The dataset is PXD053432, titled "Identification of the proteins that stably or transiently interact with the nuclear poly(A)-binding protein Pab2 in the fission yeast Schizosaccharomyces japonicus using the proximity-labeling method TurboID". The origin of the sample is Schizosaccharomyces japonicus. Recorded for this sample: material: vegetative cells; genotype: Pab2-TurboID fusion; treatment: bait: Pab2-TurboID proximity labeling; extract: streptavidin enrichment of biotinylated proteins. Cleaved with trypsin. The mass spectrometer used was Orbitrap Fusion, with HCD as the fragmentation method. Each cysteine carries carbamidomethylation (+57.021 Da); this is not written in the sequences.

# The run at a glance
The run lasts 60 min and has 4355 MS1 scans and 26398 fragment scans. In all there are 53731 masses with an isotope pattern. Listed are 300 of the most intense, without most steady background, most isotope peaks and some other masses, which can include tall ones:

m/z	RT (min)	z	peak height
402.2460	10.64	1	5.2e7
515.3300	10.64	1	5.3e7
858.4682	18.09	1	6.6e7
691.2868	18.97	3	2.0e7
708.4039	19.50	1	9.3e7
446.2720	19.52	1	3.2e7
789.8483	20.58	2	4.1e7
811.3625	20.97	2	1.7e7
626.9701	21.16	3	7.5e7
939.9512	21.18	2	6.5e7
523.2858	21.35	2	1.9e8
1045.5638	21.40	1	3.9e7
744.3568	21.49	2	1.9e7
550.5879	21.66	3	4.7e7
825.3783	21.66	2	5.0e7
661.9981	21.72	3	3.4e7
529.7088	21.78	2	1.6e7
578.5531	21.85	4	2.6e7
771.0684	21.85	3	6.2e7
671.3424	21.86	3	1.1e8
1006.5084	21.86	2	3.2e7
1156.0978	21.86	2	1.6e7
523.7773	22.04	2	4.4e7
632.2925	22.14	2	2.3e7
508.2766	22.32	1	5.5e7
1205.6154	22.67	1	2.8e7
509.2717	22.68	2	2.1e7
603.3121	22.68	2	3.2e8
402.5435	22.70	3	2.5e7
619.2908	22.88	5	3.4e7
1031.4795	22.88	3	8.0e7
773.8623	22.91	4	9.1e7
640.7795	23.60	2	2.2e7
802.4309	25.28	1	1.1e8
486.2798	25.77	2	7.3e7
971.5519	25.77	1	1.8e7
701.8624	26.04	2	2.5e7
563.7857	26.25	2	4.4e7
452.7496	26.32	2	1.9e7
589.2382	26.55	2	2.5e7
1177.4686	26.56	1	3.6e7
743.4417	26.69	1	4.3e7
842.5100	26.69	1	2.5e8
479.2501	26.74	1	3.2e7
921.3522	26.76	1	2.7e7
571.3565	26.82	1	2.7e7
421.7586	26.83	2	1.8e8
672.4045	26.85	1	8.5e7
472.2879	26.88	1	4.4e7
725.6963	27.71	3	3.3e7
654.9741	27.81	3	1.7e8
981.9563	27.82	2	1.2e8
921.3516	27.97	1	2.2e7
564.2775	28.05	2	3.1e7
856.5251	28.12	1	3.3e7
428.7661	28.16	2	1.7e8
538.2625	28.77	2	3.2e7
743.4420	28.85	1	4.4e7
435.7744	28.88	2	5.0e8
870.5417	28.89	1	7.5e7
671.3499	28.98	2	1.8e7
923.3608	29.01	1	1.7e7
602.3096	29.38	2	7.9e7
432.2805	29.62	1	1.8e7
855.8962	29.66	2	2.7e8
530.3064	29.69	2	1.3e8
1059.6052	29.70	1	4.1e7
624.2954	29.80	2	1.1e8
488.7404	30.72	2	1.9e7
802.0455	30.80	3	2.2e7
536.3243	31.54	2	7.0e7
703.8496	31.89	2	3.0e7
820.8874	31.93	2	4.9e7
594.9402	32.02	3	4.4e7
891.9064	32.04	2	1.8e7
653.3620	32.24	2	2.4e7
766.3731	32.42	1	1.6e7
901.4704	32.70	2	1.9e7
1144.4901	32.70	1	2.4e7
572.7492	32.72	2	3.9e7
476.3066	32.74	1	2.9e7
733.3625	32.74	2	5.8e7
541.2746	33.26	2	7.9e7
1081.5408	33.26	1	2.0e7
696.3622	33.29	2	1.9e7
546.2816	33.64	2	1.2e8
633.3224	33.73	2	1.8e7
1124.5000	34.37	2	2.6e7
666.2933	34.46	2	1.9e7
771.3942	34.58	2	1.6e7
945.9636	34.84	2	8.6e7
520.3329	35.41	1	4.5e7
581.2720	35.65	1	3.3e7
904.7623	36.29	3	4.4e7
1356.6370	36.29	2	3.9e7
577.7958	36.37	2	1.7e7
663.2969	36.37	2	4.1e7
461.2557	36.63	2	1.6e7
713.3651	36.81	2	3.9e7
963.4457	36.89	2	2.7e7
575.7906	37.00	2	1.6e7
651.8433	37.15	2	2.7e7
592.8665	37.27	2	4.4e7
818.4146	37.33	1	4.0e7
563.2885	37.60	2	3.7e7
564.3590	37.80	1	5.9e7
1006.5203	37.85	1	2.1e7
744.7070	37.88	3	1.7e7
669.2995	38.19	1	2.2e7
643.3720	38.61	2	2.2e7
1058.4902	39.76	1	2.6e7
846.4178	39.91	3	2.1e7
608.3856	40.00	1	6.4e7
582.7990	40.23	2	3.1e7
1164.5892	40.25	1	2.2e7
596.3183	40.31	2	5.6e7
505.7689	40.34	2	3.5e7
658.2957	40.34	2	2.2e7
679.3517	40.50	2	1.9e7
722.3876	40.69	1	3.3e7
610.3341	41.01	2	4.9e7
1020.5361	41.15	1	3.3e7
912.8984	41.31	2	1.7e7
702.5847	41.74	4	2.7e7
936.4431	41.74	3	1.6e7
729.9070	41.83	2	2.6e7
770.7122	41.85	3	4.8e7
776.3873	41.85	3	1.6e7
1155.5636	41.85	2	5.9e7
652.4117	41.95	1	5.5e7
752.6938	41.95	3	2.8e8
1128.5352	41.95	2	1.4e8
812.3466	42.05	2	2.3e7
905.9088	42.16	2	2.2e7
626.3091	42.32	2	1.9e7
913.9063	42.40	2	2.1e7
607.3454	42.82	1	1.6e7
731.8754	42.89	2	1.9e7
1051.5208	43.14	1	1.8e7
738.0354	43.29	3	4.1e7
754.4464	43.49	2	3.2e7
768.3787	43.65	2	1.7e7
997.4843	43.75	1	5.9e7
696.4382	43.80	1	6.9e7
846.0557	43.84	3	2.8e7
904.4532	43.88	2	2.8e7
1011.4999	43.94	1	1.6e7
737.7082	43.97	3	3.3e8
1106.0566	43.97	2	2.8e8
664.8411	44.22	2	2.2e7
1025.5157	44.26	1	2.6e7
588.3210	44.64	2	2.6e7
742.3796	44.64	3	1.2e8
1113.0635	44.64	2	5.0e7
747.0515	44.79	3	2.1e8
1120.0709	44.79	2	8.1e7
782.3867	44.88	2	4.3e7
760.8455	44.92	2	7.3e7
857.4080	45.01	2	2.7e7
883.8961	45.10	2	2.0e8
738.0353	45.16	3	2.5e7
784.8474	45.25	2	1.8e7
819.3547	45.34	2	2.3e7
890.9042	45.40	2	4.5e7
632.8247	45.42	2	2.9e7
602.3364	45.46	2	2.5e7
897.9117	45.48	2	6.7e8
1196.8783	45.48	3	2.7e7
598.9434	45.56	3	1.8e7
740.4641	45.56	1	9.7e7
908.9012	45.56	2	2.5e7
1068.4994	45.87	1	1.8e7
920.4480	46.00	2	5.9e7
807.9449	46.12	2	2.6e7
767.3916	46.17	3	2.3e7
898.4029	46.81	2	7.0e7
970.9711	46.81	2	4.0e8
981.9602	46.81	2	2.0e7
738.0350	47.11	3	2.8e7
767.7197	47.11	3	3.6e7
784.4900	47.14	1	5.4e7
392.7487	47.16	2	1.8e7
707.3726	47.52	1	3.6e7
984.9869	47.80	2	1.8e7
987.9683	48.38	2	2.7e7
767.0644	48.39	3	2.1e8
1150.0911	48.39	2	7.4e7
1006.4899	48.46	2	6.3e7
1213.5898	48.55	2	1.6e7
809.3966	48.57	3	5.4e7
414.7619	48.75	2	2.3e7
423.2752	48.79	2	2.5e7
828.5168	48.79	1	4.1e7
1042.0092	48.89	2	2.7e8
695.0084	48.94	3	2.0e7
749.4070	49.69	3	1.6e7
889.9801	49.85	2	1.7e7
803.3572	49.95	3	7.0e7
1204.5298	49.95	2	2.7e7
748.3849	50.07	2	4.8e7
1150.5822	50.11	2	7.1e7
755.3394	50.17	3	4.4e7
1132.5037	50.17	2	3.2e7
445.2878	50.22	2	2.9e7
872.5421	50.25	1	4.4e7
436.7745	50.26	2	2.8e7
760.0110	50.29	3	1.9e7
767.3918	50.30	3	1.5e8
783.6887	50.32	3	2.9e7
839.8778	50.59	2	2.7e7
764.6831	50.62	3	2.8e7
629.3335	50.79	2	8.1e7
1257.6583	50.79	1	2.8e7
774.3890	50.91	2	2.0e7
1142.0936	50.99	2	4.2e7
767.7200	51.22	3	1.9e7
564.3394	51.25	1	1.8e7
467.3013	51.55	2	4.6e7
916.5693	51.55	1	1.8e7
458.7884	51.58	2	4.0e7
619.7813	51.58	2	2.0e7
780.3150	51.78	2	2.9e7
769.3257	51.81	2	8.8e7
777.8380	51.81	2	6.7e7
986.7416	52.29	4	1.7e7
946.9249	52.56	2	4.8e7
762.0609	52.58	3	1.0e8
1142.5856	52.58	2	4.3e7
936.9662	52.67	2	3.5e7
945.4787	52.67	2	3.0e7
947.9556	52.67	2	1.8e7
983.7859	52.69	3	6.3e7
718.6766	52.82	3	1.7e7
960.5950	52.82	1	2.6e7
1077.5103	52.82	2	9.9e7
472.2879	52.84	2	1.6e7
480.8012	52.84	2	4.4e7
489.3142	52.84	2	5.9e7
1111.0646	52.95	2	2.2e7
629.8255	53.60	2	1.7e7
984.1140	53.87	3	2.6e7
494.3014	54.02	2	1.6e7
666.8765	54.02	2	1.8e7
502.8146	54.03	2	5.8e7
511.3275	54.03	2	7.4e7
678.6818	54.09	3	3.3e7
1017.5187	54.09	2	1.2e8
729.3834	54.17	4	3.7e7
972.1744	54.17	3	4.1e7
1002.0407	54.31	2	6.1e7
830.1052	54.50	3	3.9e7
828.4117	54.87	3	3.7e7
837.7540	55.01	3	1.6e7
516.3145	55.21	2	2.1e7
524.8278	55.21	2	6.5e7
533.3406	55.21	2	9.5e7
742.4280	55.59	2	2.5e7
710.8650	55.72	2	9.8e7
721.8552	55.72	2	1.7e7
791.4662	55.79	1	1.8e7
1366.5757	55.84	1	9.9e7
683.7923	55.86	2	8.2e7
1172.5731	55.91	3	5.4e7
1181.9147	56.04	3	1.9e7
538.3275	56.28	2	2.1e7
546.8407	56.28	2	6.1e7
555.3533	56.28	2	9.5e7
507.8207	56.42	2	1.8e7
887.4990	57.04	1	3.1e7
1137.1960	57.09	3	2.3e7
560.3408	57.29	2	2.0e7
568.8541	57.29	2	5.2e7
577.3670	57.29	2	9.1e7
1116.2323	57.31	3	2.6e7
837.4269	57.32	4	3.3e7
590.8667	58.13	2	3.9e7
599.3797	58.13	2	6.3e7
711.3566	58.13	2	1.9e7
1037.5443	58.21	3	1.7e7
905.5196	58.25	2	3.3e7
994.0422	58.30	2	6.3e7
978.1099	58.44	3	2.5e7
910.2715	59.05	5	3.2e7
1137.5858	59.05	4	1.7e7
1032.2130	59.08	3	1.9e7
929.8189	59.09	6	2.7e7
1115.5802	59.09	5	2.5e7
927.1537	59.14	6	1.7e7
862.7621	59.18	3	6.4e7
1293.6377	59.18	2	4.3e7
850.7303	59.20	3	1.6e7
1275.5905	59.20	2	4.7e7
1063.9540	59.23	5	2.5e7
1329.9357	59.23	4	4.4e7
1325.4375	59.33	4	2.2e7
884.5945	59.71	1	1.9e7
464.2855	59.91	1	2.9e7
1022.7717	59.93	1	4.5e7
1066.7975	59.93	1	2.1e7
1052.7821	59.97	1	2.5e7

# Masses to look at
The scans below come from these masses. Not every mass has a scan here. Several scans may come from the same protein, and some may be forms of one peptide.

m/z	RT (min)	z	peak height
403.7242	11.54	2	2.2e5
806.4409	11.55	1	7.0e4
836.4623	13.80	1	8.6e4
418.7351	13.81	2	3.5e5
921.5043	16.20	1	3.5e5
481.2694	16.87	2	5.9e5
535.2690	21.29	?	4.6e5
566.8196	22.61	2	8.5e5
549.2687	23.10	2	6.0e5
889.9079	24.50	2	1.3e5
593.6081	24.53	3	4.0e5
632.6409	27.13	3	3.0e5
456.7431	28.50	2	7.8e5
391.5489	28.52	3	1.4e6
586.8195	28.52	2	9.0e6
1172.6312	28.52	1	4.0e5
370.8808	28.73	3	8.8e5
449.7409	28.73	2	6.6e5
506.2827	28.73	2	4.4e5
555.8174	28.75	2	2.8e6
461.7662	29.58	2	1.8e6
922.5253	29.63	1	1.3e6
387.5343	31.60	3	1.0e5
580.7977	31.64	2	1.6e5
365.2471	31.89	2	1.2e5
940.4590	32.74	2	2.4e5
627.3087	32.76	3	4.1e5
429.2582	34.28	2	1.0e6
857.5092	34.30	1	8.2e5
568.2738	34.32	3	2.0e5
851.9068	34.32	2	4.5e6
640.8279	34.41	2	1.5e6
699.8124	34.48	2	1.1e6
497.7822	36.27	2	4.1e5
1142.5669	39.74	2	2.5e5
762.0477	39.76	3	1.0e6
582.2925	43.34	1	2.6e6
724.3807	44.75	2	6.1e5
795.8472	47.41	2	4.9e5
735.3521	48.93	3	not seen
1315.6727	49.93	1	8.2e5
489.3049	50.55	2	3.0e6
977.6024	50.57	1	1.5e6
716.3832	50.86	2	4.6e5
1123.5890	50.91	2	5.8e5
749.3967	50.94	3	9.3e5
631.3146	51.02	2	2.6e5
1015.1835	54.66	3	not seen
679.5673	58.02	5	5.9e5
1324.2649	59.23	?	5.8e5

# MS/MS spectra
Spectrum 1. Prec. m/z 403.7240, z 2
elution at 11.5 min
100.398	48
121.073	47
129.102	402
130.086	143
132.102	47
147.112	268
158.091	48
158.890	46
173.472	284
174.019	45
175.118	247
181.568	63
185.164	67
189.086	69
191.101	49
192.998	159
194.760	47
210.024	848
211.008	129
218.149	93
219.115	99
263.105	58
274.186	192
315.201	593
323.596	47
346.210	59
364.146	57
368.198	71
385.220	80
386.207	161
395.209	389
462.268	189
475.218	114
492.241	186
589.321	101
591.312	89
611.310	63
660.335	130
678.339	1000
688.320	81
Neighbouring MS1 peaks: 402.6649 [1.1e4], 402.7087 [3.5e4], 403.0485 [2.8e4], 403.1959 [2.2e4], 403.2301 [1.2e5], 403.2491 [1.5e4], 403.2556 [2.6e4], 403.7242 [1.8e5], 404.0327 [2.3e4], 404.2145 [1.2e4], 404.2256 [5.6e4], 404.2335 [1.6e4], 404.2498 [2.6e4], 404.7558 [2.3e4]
Assignments:
y1-H2O: 129.102
y1-NH3: 130.086
y1: 147.112
y2: 218.149
y3: 315.201
internal SEF: 364.146
p-NH3++: 395.209
y4: 462.268
b4-NH3: 475.218
b4: 492.241
y5: 591.312
b6: 660.335
y6: 678.339
Proposed peptide: KSEFPAK, 0.99

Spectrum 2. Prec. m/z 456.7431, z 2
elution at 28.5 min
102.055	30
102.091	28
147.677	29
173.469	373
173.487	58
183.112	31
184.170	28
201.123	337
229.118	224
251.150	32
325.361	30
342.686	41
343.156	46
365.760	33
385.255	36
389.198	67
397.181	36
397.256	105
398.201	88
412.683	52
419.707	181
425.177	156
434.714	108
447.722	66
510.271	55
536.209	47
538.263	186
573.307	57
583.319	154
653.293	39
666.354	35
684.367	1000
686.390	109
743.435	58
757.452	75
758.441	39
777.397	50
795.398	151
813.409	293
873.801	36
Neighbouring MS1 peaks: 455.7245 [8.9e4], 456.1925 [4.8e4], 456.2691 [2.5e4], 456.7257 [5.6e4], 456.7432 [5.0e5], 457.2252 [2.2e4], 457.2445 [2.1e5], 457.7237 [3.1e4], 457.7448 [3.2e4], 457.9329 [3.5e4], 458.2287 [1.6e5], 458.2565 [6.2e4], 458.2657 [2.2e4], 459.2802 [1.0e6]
Assignments:
E immonium: 102.055
a2: 201.123
b2: 229.118
internal HI: 251.150
y6++: 342.686
y3: 397.256
y7-H2O++: 398.201
internal TGEH: 425.177
y5: 583.319
b6: 653.293
y6-H2O: 666.354
y6: 684.367
y7-H2O: 795.398
y7: 813.409
Proposed peptide: VETGEHIK, 0.99

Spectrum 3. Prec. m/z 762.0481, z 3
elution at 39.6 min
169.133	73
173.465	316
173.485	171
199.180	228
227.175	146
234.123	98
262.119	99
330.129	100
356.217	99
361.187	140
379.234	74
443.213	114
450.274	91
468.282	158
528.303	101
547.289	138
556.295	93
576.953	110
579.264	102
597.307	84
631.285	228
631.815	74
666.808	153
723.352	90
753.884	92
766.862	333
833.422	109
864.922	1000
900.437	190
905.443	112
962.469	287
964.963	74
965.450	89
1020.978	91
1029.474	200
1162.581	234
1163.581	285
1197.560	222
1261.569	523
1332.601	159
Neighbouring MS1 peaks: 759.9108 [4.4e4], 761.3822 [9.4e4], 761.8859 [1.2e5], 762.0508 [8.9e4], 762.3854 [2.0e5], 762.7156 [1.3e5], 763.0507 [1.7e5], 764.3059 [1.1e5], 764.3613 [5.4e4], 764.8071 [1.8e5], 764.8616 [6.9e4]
Assignments:
a2: 199.180
b2: 227.175
internal EEA: 330.129
b3: 356.217
internal IEEA: 443.213
internal PVSIA: 468.282
a5: 528.303
b5: 556.295
y4: 579.264
y10++: 631.285
y11++: 666.808
y12++: 723.352
y13++: 766.862
y15++: 864.922
y16++: 900.437
y17++: 964.963
y18-NH3++: 1020.978
y18++: 1029.474
y10-CH4SO: 1197.560
y10: 1261.569
y11: 1332.601
Proposed peptide: IIEEAPVSIAPAETFHQM[Oxidation]ER, 0.90

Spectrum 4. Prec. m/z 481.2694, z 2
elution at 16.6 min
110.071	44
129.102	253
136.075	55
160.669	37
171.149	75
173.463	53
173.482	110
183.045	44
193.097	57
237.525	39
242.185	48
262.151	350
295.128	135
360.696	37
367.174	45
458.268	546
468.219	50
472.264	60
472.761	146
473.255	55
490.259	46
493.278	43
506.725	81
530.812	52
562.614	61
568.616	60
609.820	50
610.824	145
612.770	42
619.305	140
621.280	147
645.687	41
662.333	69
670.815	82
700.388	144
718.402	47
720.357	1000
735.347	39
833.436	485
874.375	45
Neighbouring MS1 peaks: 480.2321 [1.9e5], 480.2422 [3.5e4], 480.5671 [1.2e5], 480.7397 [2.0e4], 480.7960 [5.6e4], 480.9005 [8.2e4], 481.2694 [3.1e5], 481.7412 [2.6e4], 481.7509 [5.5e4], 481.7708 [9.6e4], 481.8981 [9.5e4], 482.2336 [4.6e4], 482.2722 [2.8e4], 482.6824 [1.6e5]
Assignments:
b2: 242.185
y2: 262.151
p-H2O++: 472.264
p-NH3++: 472.761
y4: 490.259
y5: 619.305
b6: 700.388
y6: 720.357
y7: 833.436
Proposed peptide: KLTELDSR, 0.99

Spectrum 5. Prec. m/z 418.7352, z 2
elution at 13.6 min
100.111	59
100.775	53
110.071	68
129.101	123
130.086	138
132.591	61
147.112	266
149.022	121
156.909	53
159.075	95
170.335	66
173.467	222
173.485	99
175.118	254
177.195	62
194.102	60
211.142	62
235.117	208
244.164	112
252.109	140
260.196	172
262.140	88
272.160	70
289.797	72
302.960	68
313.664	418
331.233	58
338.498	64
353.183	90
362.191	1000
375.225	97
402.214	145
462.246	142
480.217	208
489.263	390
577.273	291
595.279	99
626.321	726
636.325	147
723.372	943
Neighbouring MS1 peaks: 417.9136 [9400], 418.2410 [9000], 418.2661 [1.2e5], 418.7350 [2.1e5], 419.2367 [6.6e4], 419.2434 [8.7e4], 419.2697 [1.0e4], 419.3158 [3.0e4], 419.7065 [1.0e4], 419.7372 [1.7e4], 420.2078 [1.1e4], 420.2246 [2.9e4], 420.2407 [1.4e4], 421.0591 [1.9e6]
Assignments:
H immonium: 110.071
y1-H2O: 129.101
y1-NH3: 130.086
y1: 147.112
b2: 211.142
internal PH: 235.117
internal HN: 252.109
y2: 262.140
y5++: 313.664
y6-H2O++: 353.183
y6++: 362.191
y3: 375.225
b4: 462.246
internal HNLD: 480.217
y4: 489.263
internal PHNLD: 577.273
y5: 626.321
y6: 723.372
Proposed peptide: IPHNLDK, 0.99

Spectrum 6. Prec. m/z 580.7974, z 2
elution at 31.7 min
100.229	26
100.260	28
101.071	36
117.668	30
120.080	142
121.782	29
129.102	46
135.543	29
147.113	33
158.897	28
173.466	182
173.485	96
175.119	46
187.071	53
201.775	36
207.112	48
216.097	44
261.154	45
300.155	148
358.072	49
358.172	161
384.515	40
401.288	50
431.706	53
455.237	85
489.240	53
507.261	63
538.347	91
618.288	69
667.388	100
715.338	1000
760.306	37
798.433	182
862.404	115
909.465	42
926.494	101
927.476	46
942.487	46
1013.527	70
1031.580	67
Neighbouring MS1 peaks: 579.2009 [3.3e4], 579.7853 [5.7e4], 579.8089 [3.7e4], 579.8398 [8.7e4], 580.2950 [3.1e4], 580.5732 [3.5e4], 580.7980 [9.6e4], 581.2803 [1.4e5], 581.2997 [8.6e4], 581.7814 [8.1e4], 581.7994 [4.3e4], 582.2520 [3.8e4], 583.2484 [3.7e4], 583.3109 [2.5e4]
Assignments:
Q immonium: 101.071
F immonium: 120.080
y1: 175.119
a2: 207.112
y3: 401.288
y7-NH3++: 455.237
y8++: 507.261
y4: 538.347
y5: 667.388
b6: 760.306
y6: 798.433
y7-NH3: 909.465
y7: 926.494
y8: 1013.527
Proposed peptide: FSQMEHILR, 0.99
Probably mixed in: EGLFPEGQER (2+), giving b2 187.071, b3 300.155, y4 489.240, y5 618.288, y6 715.338, y7 862.404

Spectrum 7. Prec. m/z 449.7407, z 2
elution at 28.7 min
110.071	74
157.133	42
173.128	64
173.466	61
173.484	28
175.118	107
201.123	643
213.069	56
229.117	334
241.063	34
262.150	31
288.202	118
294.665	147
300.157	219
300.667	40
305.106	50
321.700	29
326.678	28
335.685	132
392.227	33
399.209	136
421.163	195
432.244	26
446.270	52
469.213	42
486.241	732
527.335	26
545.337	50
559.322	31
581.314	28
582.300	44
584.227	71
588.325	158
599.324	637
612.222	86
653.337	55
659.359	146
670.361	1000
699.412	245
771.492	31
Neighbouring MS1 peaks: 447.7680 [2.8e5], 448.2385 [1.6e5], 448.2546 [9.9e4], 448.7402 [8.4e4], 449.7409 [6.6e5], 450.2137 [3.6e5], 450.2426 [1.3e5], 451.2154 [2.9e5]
Assignments:
H immonium: 110.071
y1: 175.118
a2: 201.123
b2: 229.117
y2: 262.150
b3: 300.157
y6-H2O++: 326.678
y6++: 335.685
y7++: 392.227
y3: 399.209
y4-NH3: 469.213
y4: 486.241
y5-H2O: 581.314
y5-NH3: 582.300
y5: 599.324
y6-NH3: 653.337
y6: 670.361
Proposed peptide: DLALSHSR, 0.99

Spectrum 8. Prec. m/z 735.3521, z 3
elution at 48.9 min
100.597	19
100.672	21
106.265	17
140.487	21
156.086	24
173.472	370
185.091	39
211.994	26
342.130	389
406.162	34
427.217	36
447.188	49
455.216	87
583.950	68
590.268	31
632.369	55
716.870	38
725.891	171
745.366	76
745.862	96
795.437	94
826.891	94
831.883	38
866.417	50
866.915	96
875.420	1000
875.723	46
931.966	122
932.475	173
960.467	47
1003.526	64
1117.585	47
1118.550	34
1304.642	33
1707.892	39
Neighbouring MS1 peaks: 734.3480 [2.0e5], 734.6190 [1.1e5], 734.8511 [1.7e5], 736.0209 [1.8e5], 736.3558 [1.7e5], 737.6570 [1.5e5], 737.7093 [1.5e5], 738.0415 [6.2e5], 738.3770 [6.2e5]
Assignments:
a2: 185.091
b3: 342.130
a4: 427.217
internal PYGE: 447.188
b4: 455.216
y6: 632.369
y13++: 745.366
y13++ isotope: 745.862
y7: 795.437
y14++: 826.891
y15-H2O++: 866.417
y15-NH3++: 866.915
y15++: 875.420
y16++: 931.966
y16++ isotope: 932.475
y9: 1003.526
y10: 1117.585
Proposed peptide: DPELPYGEWNAHYSALVSR, 0.90

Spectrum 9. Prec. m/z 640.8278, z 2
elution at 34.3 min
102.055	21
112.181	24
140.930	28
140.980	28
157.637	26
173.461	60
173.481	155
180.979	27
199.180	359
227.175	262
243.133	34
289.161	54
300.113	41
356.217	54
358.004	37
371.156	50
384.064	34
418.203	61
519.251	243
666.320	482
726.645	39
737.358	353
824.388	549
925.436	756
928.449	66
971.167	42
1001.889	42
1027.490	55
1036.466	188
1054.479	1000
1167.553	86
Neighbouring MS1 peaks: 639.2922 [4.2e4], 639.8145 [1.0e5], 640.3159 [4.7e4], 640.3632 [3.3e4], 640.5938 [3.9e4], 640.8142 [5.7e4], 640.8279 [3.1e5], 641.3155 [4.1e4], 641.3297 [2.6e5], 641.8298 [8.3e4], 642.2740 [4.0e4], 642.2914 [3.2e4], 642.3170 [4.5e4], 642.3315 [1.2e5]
Assignments:
E immonium: 102.055
a2: 199.180
b2: 227.175
internal LE: 243.133
y2: 289.161
b3: 356.217
y3: 418.203
y4: 519.251
y5: 666.320
y6: 737.358
y7: 824.388
y8: 925.436
y9-H2O: 1036.466
y9: 1054.479
y10: 1167.553
Proposed peptide: LLETSAFTENR, 0.99

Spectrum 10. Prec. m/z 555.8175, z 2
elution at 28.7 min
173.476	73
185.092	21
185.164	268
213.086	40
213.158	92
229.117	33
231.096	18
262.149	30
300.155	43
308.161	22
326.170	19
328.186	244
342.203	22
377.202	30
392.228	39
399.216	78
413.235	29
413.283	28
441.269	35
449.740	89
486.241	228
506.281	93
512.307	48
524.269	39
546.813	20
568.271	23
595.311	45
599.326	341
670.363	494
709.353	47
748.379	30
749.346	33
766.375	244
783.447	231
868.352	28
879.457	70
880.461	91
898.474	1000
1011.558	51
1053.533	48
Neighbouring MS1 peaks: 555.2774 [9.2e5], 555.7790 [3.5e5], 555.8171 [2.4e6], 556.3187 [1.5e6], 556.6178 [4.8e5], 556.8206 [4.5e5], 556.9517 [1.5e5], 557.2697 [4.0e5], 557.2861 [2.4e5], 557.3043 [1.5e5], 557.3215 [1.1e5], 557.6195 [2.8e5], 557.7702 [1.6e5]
Relative to scan 7, the neutral mass is about 212.15 Da heavier. The two peak together, so the shorter may have broken off the longer in the ion source. Shared peaks include that scan's y2, y4, y5, y6 and y7++. Moved by the same mass: that scan's b2 to 441.269 (b4 here), b3 to 512.307 (b5 here).
Assignments:
a2: 185.164
b2: 213.158
internal ID: 229.117
y2: 262.149
internal DLA: 300.155
b3: 328.186
internal IDL: 342.203
y7++: 392.228
b4: 441.269
y8++: 449.740
y4: 486.241
y9++: 506.281
b5: 512.307
p-H2O++: 546.813
y5: 599.326
y6: 670.363
y7: 783.447
y8-H2O: 880.461
y8: 898.474
y9: 1011.558
Proposed peptide: VIDLALSHSR, 0.99
Probably mixed in: ETIGNAFTEK (2+), giving b2 231.096, y3 377.202, y4 524.269, y5 595.311, y6 709.353, y7 766.375, y8 879.457

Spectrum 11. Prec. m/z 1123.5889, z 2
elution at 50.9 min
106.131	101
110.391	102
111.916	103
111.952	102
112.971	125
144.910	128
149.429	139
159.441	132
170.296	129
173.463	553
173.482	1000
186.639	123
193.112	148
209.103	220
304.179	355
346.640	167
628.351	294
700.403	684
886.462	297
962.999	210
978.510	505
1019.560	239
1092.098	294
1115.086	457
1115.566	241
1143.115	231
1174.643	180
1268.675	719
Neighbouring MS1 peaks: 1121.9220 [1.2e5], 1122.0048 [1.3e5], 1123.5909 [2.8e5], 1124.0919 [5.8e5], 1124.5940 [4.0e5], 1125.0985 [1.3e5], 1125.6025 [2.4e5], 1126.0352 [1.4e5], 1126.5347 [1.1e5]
Assignments:
b2: 209.103
b3-H2O: 304.179
y7: 700.403
y9: 886.462
y18++: 962.999
b9: 978.510
y19++: 1019.560
p-NH3++: 1115.086
b11: 1174.643
y12: 1268.675
Proposed peptide: HALPFNGQLPVWGEPQIAGSK, 0.90

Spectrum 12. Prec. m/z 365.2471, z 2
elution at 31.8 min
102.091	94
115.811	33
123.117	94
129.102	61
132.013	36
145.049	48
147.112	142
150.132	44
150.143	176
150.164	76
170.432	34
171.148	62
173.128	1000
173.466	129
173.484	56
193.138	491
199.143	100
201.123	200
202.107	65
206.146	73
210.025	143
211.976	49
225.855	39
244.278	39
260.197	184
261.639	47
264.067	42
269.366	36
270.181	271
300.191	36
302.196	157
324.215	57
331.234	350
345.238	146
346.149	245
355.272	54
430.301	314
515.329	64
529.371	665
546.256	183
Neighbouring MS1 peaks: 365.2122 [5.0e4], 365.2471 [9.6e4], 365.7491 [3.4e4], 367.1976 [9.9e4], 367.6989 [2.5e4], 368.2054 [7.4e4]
Assignments:
y1-H2O: 129.102
y1: 147.112
internal VV-CO: 171.148
a2: 173.128
internal VV: 199.143
b2: 201.123
y2: 260.197
internal VVA: 270.181
b3: 300.191
y3: 331.234
y4: 430.301
y5: 529.371
Proposed peptide: SLVVALK, 0.80

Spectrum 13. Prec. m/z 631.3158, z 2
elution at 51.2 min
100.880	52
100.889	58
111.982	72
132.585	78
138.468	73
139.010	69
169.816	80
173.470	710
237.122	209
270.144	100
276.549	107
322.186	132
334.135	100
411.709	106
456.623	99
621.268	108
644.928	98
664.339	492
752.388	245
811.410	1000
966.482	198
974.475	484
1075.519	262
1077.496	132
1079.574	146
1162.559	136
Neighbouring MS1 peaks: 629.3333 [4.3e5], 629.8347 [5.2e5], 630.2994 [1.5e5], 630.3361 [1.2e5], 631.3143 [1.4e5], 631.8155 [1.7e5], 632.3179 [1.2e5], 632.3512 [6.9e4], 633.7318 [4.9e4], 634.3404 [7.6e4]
Assignments:
b3-H2O: 270.144
y2: 322.186
y5: 664.339
y6: 811.410
y7: 974.475
y8: 1075.519
y9: 1162.559
Proposed peptide: VSTYFNDIFR, 0.99

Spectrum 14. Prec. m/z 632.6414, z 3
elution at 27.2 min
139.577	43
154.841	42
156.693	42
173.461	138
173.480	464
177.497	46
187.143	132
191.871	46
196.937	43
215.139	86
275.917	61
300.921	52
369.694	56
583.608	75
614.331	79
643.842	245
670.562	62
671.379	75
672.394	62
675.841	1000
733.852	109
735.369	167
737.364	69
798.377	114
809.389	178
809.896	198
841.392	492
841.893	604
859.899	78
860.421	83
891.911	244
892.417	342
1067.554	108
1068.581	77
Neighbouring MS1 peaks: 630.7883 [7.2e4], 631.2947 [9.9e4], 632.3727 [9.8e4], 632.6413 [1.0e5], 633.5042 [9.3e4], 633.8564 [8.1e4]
Assignments:
a2: 187.143
b2: 215.139
y13-CH4SO++: 643.842
y13++: 675.841
y7: 735.369
y16-CH4SO++: 809.389
y16-CH4SO++ isotope: 809.896
y16++: 841.392
y16++ isotope: 841.893
y17++: 891.911
y17++ isotope: 892.417
y10: 1067.554
Proposed peptide: ITSEDPGEGFKPSSGM[Oxidation]IK, 0.90

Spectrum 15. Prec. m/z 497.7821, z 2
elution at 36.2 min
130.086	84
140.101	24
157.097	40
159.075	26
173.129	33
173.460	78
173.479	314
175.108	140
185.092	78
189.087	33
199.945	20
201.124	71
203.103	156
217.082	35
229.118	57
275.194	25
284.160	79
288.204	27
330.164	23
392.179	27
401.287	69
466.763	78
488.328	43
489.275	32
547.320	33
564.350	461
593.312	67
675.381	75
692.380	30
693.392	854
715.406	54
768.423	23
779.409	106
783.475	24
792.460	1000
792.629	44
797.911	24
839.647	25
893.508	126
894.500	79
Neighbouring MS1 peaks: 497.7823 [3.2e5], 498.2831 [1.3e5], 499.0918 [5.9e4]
Assignments:
internal TV-CO: 173.129
a2: 175.108
b2-H2O: 185.092
internal TV: 201.124
b2: 203.103
internal VE: 229.118
b3-H2O: 284.160
y2: 288.204
internal TVE: 330.164
internal VEY: 392.179
y3: 401.287
y4-NH3: 547.320
y4: 564.350
y5-H2O: 675.381
y5: 693.392
y6: 792.460
y7: 893.508
Proposed peptide: TTVEYLIR, 0.99

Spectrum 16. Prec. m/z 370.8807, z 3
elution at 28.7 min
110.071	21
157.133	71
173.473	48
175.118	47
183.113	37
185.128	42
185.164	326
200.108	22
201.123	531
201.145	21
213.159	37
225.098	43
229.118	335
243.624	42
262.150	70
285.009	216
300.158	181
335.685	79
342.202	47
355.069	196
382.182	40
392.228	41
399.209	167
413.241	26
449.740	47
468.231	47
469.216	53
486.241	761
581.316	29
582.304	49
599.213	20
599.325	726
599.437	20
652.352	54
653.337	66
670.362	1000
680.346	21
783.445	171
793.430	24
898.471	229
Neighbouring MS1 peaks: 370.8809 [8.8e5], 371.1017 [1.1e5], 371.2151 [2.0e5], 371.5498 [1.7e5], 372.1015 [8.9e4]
The same neutral mass as scan 10, in a different charge state and at about the same time. Recurring here: that scan's y2, y4, y5, y6, y7, y7++, y8 and y8++.
Assignments:
H immonium: 110.071
internal LA-CO: 157.133
y1: 175.118
internal LS-H2O: 183.113
internal LA: 185.128
a2: 185.164
y3++: 200.108
internal LS: 201.123
b2: 213.159
internal SH: 225.098
internal ID: 229.118
y4++: 243.624
y2: 262.150
internal DLA: 300.158
y6++: 335.685
internal IDL: 342.202
y3-NH3: 382.182
y7++: 392.228
y3: 399.209
internal IDLA: 413.241
y8++: 449.740
y4-H2O: 468.231
y4-NH3: 469.216
y4: 486.241
y5-H2O: 581.316
y5-NH3: 582.304
y5: 599.325
y6-H2O: 652.352
y6-NH3: 653.337
y6: 670.362
y7: 783.445
y8: 898.471
Proposed peptide: VIDLALSHSR, 0.99

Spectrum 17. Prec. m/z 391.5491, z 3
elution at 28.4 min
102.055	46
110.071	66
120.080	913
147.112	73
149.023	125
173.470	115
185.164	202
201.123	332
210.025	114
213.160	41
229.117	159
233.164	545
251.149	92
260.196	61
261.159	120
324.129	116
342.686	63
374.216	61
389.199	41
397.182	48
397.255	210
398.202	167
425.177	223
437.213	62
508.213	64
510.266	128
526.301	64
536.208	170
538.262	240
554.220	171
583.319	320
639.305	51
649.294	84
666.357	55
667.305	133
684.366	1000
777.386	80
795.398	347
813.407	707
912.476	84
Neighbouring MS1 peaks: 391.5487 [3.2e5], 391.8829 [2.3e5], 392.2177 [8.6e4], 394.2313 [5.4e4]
Compared with scan 2, the neutral mass is about 260.15 Da heavier. The two peak together, so the shorter may have broken off the longer in the ion source. Recurring here: scan 2's y3, y5, y6, y6++ and y7.
Assignments:
E immonium: 102.055
H immonium: 110.071
F immonium: 120.080
y1: 147.112
internal LV-CO: 185.164
internal VE-CO: 201.123
internal LV: 213.160
internal VE: 229.117
a2: 233.164
internal HI: 251.149
y2: 260.196
b2: 261.159
internal GEH: 324.129
y6++: 342.686
y3: 397.255
y7-H2O++: 398.202
internal TGEH: 425.177
internal GEHI: 437.213
y4: 526.301
y5: 583.319
y6-H2O: 666.357
y6: 684.366
y7-H2O: 795.398
y7: 813.407
y8: 912.476
Proposed peptide: FLVETGEHIK, 0.99

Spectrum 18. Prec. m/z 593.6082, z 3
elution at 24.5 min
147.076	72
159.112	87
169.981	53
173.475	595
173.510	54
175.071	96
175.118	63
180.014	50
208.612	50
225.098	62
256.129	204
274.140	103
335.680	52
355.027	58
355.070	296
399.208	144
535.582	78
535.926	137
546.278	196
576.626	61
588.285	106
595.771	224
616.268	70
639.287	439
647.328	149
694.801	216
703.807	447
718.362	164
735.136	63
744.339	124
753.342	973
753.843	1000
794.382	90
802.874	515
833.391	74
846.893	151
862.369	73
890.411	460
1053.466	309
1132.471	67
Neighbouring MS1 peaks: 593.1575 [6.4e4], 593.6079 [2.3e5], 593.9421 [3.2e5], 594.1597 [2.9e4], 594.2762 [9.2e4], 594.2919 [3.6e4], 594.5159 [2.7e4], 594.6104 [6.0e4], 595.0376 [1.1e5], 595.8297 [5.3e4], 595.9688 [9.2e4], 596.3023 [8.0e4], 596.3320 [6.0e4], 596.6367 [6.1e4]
Assignments:
a2: 147.076
b2: 175.071
y1: 175.118
internal SH: 225.098
b3-H2O: 256.129
b3: 274.140
y3: 399.208
y14+++: 535.582
y4: 546.278
y10++: 595.771
y11++: 639.287
y5: 647.328
y12-H2O++: 694.801
y12++: 703.807
y6: 718.362
y13-H2O++: 744.339
y13++: 753.342
y13++ isotope: 753.843
y14++: 802.874
y7: 833.391
y8: 890.411
y9: 1053.466
Proposed peptide: SSVVESHYGDATFSHR, 0.99

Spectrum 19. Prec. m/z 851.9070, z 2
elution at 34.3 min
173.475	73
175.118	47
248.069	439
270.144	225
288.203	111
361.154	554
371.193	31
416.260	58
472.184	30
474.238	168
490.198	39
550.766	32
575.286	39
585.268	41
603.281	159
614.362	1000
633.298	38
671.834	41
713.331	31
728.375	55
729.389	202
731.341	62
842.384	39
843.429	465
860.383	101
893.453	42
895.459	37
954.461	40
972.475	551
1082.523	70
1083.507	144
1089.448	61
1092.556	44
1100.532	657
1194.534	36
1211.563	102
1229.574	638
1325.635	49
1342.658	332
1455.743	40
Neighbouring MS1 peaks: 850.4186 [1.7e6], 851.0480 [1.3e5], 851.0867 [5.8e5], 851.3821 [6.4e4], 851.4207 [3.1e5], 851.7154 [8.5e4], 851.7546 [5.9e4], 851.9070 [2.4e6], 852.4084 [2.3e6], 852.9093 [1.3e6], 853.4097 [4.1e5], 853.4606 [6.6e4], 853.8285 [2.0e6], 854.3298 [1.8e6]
Assignments:
y1: 175.118
b2: 248.069
y2: 288.203
b3: 361.154
internal LEQ: 371.193
y3: 416.260
b4: 474.238
y9++: 550.766
a5: 575.286
b5-H2O: 585.268
b5: 603.281
y5: 614.362
y11++: 671.834
b6-H2O: 713.331
y12++: 728.375
y6: 729.389
b6: 731.341
y7: 843.429
b7: 860.383
y8-H2O: 954.461
y8: 972.475
y9-H2O: 1082.523
y9-NH3: 1083.507
b9: 1089.448
y9: 1100.532
y10-H2O: 1211.563
y10: 1229.574
y11-NH3: 1325.635
y11: 1342.658
y12: 1455.743
Proposed peptide: SCILEQENDPTQLR, 0.99

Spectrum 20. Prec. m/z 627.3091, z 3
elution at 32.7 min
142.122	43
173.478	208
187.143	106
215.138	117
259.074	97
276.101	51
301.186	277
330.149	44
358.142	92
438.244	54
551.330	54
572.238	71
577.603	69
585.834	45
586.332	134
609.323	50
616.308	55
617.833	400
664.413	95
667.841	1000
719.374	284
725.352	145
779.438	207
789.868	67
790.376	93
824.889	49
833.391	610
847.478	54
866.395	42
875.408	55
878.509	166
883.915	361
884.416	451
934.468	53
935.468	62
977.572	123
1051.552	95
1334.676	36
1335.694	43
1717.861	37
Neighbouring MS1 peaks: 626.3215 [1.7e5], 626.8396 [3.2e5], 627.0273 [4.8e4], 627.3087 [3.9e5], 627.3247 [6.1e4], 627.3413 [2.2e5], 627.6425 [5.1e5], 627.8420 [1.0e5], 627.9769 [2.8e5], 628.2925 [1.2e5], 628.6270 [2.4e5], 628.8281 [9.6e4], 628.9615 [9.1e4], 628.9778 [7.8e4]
Against scan 14, the neutral mass is about 16.00 Da lighter. The peaks in common include scan 14's b2. Shifted by that mass, divided by the ion's charge: that scan's y7 to 719.374, y10 to 1051.552, y13++ to 667.841, y16++ to 833.391, y17++ to 883.915.
Assignments:
a2: 187.143
b2: 215.138
internal PGEGFK: 616.308
y13++: 667.841
y7: 719.374
y14++: 725.352
y15++: 789.868
y15++ isotope: 790.376
y16-NH3++: 824.889
y16++: 833.391
y8: 847.478
y17-NH3++: 875.408
y17++: 883.915
y17++ isotope: 884.416
y10: 1051.552
y13: 1334.676
Proposed peptide: ITSEDPGEGFKPSSGMIK, 0.90
Probably mixed in: QM[Oxidation]VVDILHPGK (2+), giving b2 276.101, y3 301.186, y4 438.244, y5 551.330, y6 664.413, y7 779.438, y8 878.509, y9 977.572

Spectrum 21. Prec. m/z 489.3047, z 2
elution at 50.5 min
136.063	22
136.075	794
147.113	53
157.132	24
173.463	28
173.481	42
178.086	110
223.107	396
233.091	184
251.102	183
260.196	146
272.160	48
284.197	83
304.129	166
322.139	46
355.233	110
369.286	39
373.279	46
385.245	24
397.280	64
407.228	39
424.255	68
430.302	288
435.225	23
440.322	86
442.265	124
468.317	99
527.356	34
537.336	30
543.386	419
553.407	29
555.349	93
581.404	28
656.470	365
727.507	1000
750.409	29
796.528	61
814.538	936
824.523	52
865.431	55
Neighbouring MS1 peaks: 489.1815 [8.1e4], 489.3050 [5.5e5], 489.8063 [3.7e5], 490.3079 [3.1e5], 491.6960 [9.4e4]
Assignments:
Y immonium: 136.075
y1: 147.113
a2: 223.107
b2-H2O: 233.091
b2: 251.102
y2: 260.196
internal SAL: 272.160
internal LLG: 284.197
b3-H2O: 304.129
b3: 322.139
internal ALLG: 355.233
y3: 373.279
internal SALL: 385.245
internal LLGI: 397.280
a4: 407.228
y4: 430.302
b4: 435.225
y5: 543.386
y6: 656.470
y7: 727.507
y8-H2O: 796.528
y8: 814.538
Proposed peptide: YSALLGILK, 0.99

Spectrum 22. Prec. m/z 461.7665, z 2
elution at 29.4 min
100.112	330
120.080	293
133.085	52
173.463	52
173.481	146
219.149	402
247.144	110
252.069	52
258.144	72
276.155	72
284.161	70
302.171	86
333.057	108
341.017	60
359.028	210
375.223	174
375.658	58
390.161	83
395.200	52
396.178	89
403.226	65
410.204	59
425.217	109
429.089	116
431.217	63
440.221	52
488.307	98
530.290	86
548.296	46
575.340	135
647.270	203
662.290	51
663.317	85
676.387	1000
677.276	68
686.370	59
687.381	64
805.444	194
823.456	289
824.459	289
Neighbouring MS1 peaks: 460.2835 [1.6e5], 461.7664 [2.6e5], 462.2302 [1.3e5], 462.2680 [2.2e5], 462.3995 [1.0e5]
Assignments:
F immonium: 120.080
a2: 219.149
b2: 247.144
y2-H2O: 258.144
y2: 276.155
internal TSI-H2O: 284.161
internal TSI: 302.171
y3: 375.223
y7-H2O++: 403.226
y4: 488.307
y5: 575.340
y6: 676.387
y7-H2O: 805.444
y7: 823.456
y7 isotope: 824.459
Proposed peptide: VFTSIVEK, 0.99

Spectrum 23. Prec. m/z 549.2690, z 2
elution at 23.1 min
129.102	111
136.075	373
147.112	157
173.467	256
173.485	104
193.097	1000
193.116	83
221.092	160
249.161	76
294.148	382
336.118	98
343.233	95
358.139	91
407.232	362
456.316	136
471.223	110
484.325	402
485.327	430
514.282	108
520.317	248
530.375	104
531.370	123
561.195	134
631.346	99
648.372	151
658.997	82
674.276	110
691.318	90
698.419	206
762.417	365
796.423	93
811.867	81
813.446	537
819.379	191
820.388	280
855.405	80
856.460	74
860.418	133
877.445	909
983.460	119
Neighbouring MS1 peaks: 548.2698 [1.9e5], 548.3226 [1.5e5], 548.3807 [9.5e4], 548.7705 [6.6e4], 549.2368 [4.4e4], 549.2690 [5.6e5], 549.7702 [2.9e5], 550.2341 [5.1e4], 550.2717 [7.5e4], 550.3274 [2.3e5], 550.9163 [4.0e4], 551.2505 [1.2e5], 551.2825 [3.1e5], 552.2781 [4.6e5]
Assignments:
y1-H2O: 129.102
Y immonium: 136.075
y1: 147.112
a2: 193.097
b2: 221.092
y2: 294.148
b3: 336.118
y3-CH4SO: 343.233
y3: 407.232
y4-CH4SO: 456.316
internal DNQI: 471.223
y4: 520.317
b5-NH3: 561.195
y5-NH3: 631.346
y5: 648.372
b6-NH3: 674.276
y6-CH4SO: 698.419
y6: 762.417
y7-CH4SO: 813.446
y7-NH3: 860.418
y7: 877.445
Proposed peptide: GYDNQIIM[Oxidation]K, 0.99

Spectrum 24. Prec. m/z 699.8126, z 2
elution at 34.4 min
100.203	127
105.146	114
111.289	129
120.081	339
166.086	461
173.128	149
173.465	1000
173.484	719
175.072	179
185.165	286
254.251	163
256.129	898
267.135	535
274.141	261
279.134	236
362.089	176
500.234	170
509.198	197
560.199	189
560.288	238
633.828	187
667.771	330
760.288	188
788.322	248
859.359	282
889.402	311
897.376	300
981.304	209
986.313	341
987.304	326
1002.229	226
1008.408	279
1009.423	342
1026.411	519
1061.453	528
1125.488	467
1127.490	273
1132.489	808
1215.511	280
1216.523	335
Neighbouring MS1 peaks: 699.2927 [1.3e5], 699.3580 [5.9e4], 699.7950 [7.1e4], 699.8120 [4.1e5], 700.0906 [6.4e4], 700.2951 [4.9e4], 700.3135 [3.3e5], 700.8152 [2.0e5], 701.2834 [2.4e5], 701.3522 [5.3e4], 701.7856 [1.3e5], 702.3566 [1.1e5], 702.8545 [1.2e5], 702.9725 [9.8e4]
Relative to scan 18, the neutral mass is about 380.19 Da lighter. The peaks in common include that scan's b2 and b3. Shifted by that mass: that scan's y4 to 166.086 (y1 here), y5 to 267.135 (y2 here).
Assignments:
F immonium: 120.081
y1: 166.086
b2: 175.072
b3-H2O: 256.129
y2: 267.135
b3: 274.141
b8: 889.402
y8: 897.376
y9-H2O: 1008.408
y9: 1026.411
b10: 1061.453
y10: 1125.488
b11: 1132.489
Proposed peptide: SSVVESHYGDATF, 0.99

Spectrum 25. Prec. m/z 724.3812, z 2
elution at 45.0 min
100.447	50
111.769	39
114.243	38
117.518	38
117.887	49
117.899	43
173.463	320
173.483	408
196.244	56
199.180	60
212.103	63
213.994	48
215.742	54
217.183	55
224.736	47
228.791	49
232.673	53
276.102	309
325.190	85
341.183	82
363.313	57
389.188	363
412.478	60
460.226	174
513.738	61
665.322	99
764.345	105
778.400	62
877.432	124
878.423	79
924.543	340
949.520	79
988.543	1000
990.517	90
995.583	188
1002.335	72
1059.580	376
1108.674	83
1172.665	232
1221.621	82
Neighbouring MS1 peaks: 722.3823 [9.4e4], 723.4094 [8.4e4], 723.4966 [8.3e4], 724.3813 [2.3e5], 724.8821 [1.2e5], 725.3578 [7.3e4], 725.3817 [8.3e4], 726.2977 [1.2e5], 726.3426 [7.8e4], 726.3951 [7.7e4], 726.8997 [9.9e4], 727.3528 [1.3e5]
Assignments:
b2-CH4SO: 212.103
b2: 276.102
b3-CH4SO: 325.190
b3: 389.188
b4: 460.226
y5: 665.322
y6: 778.400
y8-CH4SO: 924.543
y8: 988.543
y9-CH4SO: 995.583
y9: 1059.580
y10: 1172.665
Proposed peptide: M[Oxidation]QLAPLIEIM[Oxidation]EK, 0.90

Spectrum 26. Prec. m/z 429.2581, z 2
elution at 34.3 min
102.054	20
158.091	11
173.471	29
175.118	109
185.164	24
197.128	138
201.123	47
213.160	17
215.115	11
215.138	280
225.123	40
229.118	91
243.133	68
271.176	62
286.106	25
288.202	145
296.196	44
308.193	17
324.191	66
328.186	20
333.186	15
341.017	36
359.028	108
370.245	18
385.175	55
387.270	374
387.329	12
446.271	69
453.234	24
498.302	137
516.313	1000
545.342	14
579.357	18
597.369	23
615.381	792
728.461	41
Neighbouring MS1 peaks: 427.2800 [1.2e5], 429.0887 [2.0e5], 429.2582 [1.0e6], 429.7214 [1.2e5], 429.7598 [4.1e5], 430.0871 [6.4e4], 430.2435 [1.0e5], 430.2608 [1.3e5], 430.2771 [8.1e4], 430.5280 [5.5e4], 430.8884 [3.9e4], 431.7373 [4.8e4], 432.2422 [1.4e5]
Assignments:
a1: 102.054
y1-NH3: 158.091
y1: 175.118
internal LV-CO: 185.164
internal VE-CO: 201.123
internal LV: 213.160
a2: 215.138
b2-H2O: 225.123
internal VE: 229.118
b2: 243.133
y2-NH3: 271.176
y2: 288.202
y5++: 308.193
b3-H2O: 324.191
internal VEV: 328.186
y3-NH3: 370.245
y3: 387.270
b4-H2O: 453.234
y4-H2O: 498.302
y4: 516.313
y5-H2O: 597.369
y5: 615.381
y6: 728.461
Proposed peptide: ELVEVLR, 0.99

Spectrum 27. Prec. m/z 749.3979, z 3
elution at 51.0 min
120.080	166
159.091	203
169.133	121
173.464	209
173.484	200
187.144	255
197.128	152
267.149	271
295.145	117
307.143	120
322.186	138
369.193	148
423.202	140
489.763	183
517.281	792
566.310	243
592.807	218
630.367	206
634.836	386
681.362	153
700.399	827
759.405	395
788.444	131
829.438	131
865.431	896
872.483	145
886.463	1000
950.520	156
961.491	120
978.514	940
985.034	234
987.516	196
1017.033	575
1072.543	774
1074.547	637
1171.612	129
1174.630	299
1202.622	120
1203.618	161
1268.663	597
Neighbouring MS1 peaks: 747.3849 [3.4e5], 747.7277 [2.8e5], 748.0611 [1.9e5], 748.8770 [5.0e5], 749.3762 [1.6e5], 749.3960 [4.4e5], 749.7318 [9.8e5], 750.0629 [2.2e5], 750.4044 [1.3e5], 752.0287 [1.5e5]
The same neutral mass as scan 11, in a different charge state and at about the same time. Recurring here: scan 11's b9, b11, y7, y9 and y12.
Assignments:
F immonium: 120.080
W immonium: 159.091
internal PV-CO: 169.133
internal PV: 197.128
b3: 322.186
b7++: 369.193
b9++: 489.763
b5: 566.310
y12++: 634.836
y7: 700.399
y8: 829.438
b8: 865.431
y9: 886.463
a9: 950.520
b9-NH3: 961.491
b9: 978.514
y10: 1072.543
y11: 1171.612
b11: 1174.630
y12: 1268.663
Proposed peptide: HALPFNGQLPVWGEPQIAGSK, 0.99

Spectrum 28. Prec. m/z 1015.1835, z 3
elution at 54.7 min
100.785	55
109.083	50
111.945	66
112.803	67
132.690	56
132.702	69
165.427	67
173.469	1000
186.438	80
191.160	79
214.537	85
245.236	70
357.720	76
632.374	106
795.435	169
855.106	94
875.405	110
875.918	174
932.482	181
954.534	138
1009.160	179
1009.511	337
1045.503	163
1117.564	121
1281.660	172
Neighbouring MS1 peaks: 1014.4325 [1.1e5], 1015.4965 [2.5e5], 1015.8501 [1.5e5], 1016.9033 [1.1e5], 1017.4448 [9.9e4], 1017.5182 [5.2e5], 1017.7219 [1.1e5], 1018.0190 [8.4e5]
Assignments:
y6: 632.374
y7: 795.435
y15++: 875.405
y8: 932.482
b8: 954.534
p-NH3+++: 1009.160
y10: 1117.564
Proposed peptide: ELVEVLRDPELPYGEWNAHYSALVSR at M+1, 0.60

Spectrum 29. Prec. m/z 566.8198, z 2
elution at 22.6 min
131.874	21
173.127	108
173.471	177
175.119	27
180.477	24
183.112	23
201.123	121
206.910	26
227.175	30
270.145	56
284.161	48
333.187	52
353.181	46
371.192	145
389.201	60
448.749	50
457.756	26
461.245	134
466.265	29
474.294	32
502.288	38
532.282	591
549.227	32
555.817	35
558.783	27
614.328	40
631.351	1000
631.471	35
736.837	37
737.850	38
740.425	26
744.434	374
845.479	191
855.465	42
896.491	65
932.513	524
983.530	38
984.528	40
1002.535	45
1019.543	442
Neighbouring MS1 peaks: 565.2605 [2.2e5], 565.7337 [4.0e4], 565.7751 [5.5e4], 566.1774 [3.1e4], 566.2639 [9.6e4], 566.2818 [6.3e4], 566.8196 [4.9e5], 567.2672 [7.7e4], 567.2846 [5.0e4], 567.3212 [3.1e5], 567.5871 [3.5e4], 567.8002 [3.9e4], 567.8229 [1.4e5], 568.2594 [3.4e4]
Assignments:
a2: 173.127
y1: 175.119
b2-H2O: 183.112
b2: 201.123
b3-H2O: 270.145
y3: 333.187
b4-H2O: 371.192
b4: 389.201
y9-H2O++: 457.756
y4: 461.245
a5: 474.294
b5: 502.288
y5: 532.282
y6-NH3: 614.328
y6: 631.351
y7: 744.434
y8: 845.479
y9: 932.513
y10: 1019.543
Proposed peptide: ISSTIVAQSAR, 0.99

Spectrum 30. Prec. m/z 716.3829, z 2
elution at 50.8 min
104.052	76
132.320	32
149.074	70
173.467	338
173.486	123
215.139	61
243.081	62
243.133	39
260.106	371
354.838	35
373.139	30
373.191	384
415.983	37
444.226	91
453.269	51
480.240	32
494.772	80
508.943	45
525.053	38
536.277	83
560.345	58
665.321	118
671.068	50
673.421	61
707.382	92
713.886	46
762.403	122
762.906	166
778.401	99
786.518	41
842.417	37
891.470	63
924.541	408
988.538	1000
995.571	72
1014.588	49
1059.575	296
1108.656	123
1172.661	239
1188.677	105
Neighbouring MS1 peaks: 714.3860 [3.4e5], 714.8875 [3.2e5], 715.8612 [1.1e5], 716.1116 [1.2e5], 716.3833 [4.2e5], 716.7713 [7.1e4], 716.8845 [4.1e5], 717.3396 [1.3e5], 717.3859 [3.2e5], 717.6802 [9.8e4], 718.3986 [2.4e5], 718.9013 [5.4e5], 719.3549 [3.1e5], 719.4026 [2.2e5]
Relative to scan 25, the neutral mass is about 16.00 Da lighter. Shared peaks include scan 25's y5, y6, y8, y9 and y10. Shifted by that mass: scan 25's b2 to 260.106, b3 to 373.191, b4 to 444.226.
Assignments:
M immonium: 104.052
internal IE-CO: 215.139
b2-NH3: 243.081
internal IE: 243.133
b2: 260.106
b3: 373.191
b4: 444.226
internal PLIE: 453.269
y8++: 494.772
y4: 536.277
y5: 665.321
p-H2O++: 707.382
y6: 778.401
y8-CH4SO: 924.541
y8: 988.538
y9-CH4SO: 995.571
y9: 1059.575
y10-CH4SO: 1108.656
y10: 1172.661
Proposed peptide: MQLAPLIEIM[Oxidation]EK, 0.99

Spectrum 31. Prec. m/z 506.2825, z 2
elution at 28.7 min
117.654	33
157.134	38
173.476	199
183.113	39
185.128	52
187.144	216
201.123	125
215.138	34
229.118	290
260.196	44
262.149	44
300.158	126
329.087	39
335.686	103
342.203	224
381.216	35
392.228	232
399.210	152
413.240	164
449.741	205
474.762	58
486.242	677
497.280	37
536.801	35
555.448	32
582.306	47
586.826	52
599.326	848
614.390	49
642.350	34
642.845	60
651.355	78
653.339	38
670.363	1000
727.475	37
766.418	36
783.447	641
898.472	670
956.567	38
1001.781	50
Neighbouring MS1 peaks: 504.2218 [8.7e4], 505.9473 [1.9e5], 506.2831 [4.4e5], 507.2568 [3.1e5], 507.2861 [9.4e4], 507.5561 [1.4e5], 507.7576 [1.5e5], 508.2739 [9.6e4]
Relative to scan 16, the neutral mass is about 99.07 Da lighter. Recurring here: that scan's y4, y5, y6, y6++, y7, y7++, y8 and y8++.
Assignments:
internal LA-CO: 157.134
internal LA: 185.128
a2: 201.123
b2: 229.118
y2: 262.149
internal DLA: 300.158
y6++: 335.686
b3: 342.203
y7++: 392.228
y3: 399.210
b4: 413.240
y8++: 449.741
y4: 486.242
p-H2O++: 497.280
y5: 599.326
y6-NH3: 653.339
y6: 670.363
y7-NH3: 766.418
y7: 783.447
y8: 898.472
Proposed peptide: IDLALSHSR, 0.99

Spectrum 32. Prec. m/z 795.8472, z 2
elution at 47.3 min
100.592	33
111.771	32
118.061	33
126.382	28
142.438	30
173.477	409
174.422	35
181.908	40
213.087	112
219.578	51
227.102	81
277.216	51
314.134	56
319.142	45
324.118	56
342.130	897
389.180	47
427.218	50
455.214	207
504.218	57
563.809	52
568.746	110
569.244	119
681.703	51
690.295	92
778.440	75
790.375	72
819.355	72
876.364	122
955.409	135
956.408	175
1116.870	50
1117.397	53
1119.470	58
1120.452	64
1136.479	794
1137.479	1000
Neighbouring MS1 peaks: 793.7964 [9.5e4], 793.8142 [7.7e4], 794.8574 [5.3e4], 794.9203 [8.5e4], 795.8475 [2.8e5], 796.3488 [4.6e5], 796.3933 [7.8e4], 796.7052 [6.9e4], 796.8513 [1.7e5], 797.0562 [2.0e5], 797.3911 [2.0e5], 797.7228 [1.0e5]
Compared with scan 8, this peptide measures about 613.35 Da lighter. The peaks in common include scan 8's b3 and b4. Moved by the same mass, divided by the ion's charge: that scan's y10 to 504.218 (y4 here), y15++ to 568.746 (y9++ here).
Assignments:
b2: 213.087
internal PE: 227.102
a3: 314.134
y2: 319.142
b3-H2O: 324.118
b3: 342.130
a4: 427.218
b4: 455.214
y4: 504.218
y9++: 568.746
y9++ isotope: 569.244
y5: 690.295
y7: 876.364
y9-NH3: 1119.470
y9: 1136.479
y9 isotope: 1137.479
Proposed peptide: DPELPYGEWNAHY, 0.99

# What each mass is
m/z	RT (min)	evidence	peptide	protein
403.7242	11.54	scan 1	KSEFPAK	cut6
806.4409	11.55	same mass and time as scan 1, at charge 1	KSEFPAK	cut6
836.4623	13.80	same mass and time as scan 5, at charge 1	IPHNLDK	cut6
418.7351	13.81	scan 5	IPHNLDK	cut6
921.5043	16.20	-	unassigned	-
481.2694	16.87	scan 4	KLTELDSR	cut6
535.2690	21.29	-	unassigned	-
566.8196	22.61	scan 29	ISSTIVAQSAR	cut6
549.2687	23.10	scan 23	GYDNQIIM[Oxidation]K	cut6
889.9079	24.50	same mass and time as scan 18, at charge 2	SSVVESHYGDATFSHR	cut6
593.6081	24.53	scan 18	SSVVESHYGDATFSHR	cut6
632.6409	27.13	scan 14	ITSEDPGEGFKPSSGM[Oxidation]IK	cut6
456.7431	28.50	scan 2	VETGEHIK	cut6
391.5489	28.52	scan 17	FLVETGEHIK	cut6
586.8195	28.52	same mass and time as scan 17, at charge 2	FLVETGEHIK	cut6
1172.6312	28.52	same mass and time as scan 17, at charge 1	FLVETGEHIK	cut6
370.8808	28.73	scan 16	VIDLALSHSR	cut6
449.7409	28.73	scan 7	DLALSHSR	cut6
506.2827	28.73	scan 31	IDLALSHSR	cut6
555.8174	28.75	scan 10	VIDLALSHSR	cut6
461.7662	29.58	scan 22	VFTSIVEK	cut6
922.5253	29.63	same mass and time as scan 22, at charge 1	VFTSIVEK	cut6
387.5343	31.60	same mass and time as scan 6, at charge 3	FSQMEHILR	cut6
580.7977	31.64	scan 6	FSQMEHILR	cut6
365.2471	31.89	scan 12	SLVVALK (uncertain)	cut6, if the peptide is right
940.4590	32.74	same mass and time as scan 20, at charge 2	ITSEDPGEGFKPSSGMIK	cut6
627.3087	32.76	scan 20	ITSEDPGEGFKPSSGMIK	cut6
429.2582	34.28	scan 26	ELVEVLR	cut6
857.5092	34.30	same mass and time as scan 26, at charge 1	ELVEVLR	cut6
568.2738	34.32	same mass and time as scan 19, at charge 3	SCILEQENDPTQLR	cut6
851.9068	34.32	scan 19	SCILEQENDPTQLR	cut6
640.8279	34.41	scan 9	LLETSAFTENR	cut6
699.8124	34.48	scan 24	SSVVESHYGDATF	cut6
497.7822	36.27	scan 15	TTVEYLIR	cut6
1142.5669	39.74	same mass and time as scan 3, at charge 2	IIEEAPVSIAPAETFHQM[Oxidation]ER	cut6
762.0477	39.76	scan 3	IIEEAPVSIAPAETFHQM[Oxidation]ER	cut6
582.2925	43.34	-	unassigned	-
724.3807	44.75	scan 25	M[Oxidation]QLAPLIEIM[Oxidation]EK	cut6
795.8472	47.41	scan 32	DPELPYGEWNAHY	cut6
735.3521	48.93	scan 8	DPELPYGEWNAHYSALVSR	cut6
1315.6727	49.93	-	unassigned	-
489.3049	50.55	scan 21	YSALLGILK	cut6
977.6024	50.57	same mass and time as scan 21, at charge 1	YSALLGILK	cut6
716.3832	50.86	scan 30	MQLAPLIEIM[Oxidation]EK	cut6
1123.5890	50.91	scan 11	HALPFNGQLPVWGEPQIAGSK	cut6
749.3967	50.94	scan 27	HALPFNGQLPVWGEPQIAGSK	cut6
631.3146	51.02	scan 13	VSTYFNDIFR	cut6
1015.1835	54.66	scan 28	ELVEVLRDPELPYGEWNAHYSALVSR at M+1 (uncertain)	cut6, if the peptide is right
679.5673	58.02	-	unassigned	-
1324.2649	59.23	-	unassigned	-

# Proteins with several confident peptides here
- Scans 1, 2, 3, 4, 5, 6, 7, 8, 9, 10, 11, 13, 14, 15, 16, 17, 18, 19, 20, 21, 22, 23, 24, 25, 26, 27, 29, 30, 31 and 32: 26 peptides of Acetyl-CoA/biotin carboxylase (cut6, B6K3W9). These scans cover residues 215-225, 356-375, 487-504, 566-584, 719-732, 742-751, 805-825, 830-838, 843-851, 856-896, 901-907, 930-941, 993-1002, 1025-1042 and 1067-1091 of its 2289 residues. Scans 12 and 28 may belong here too.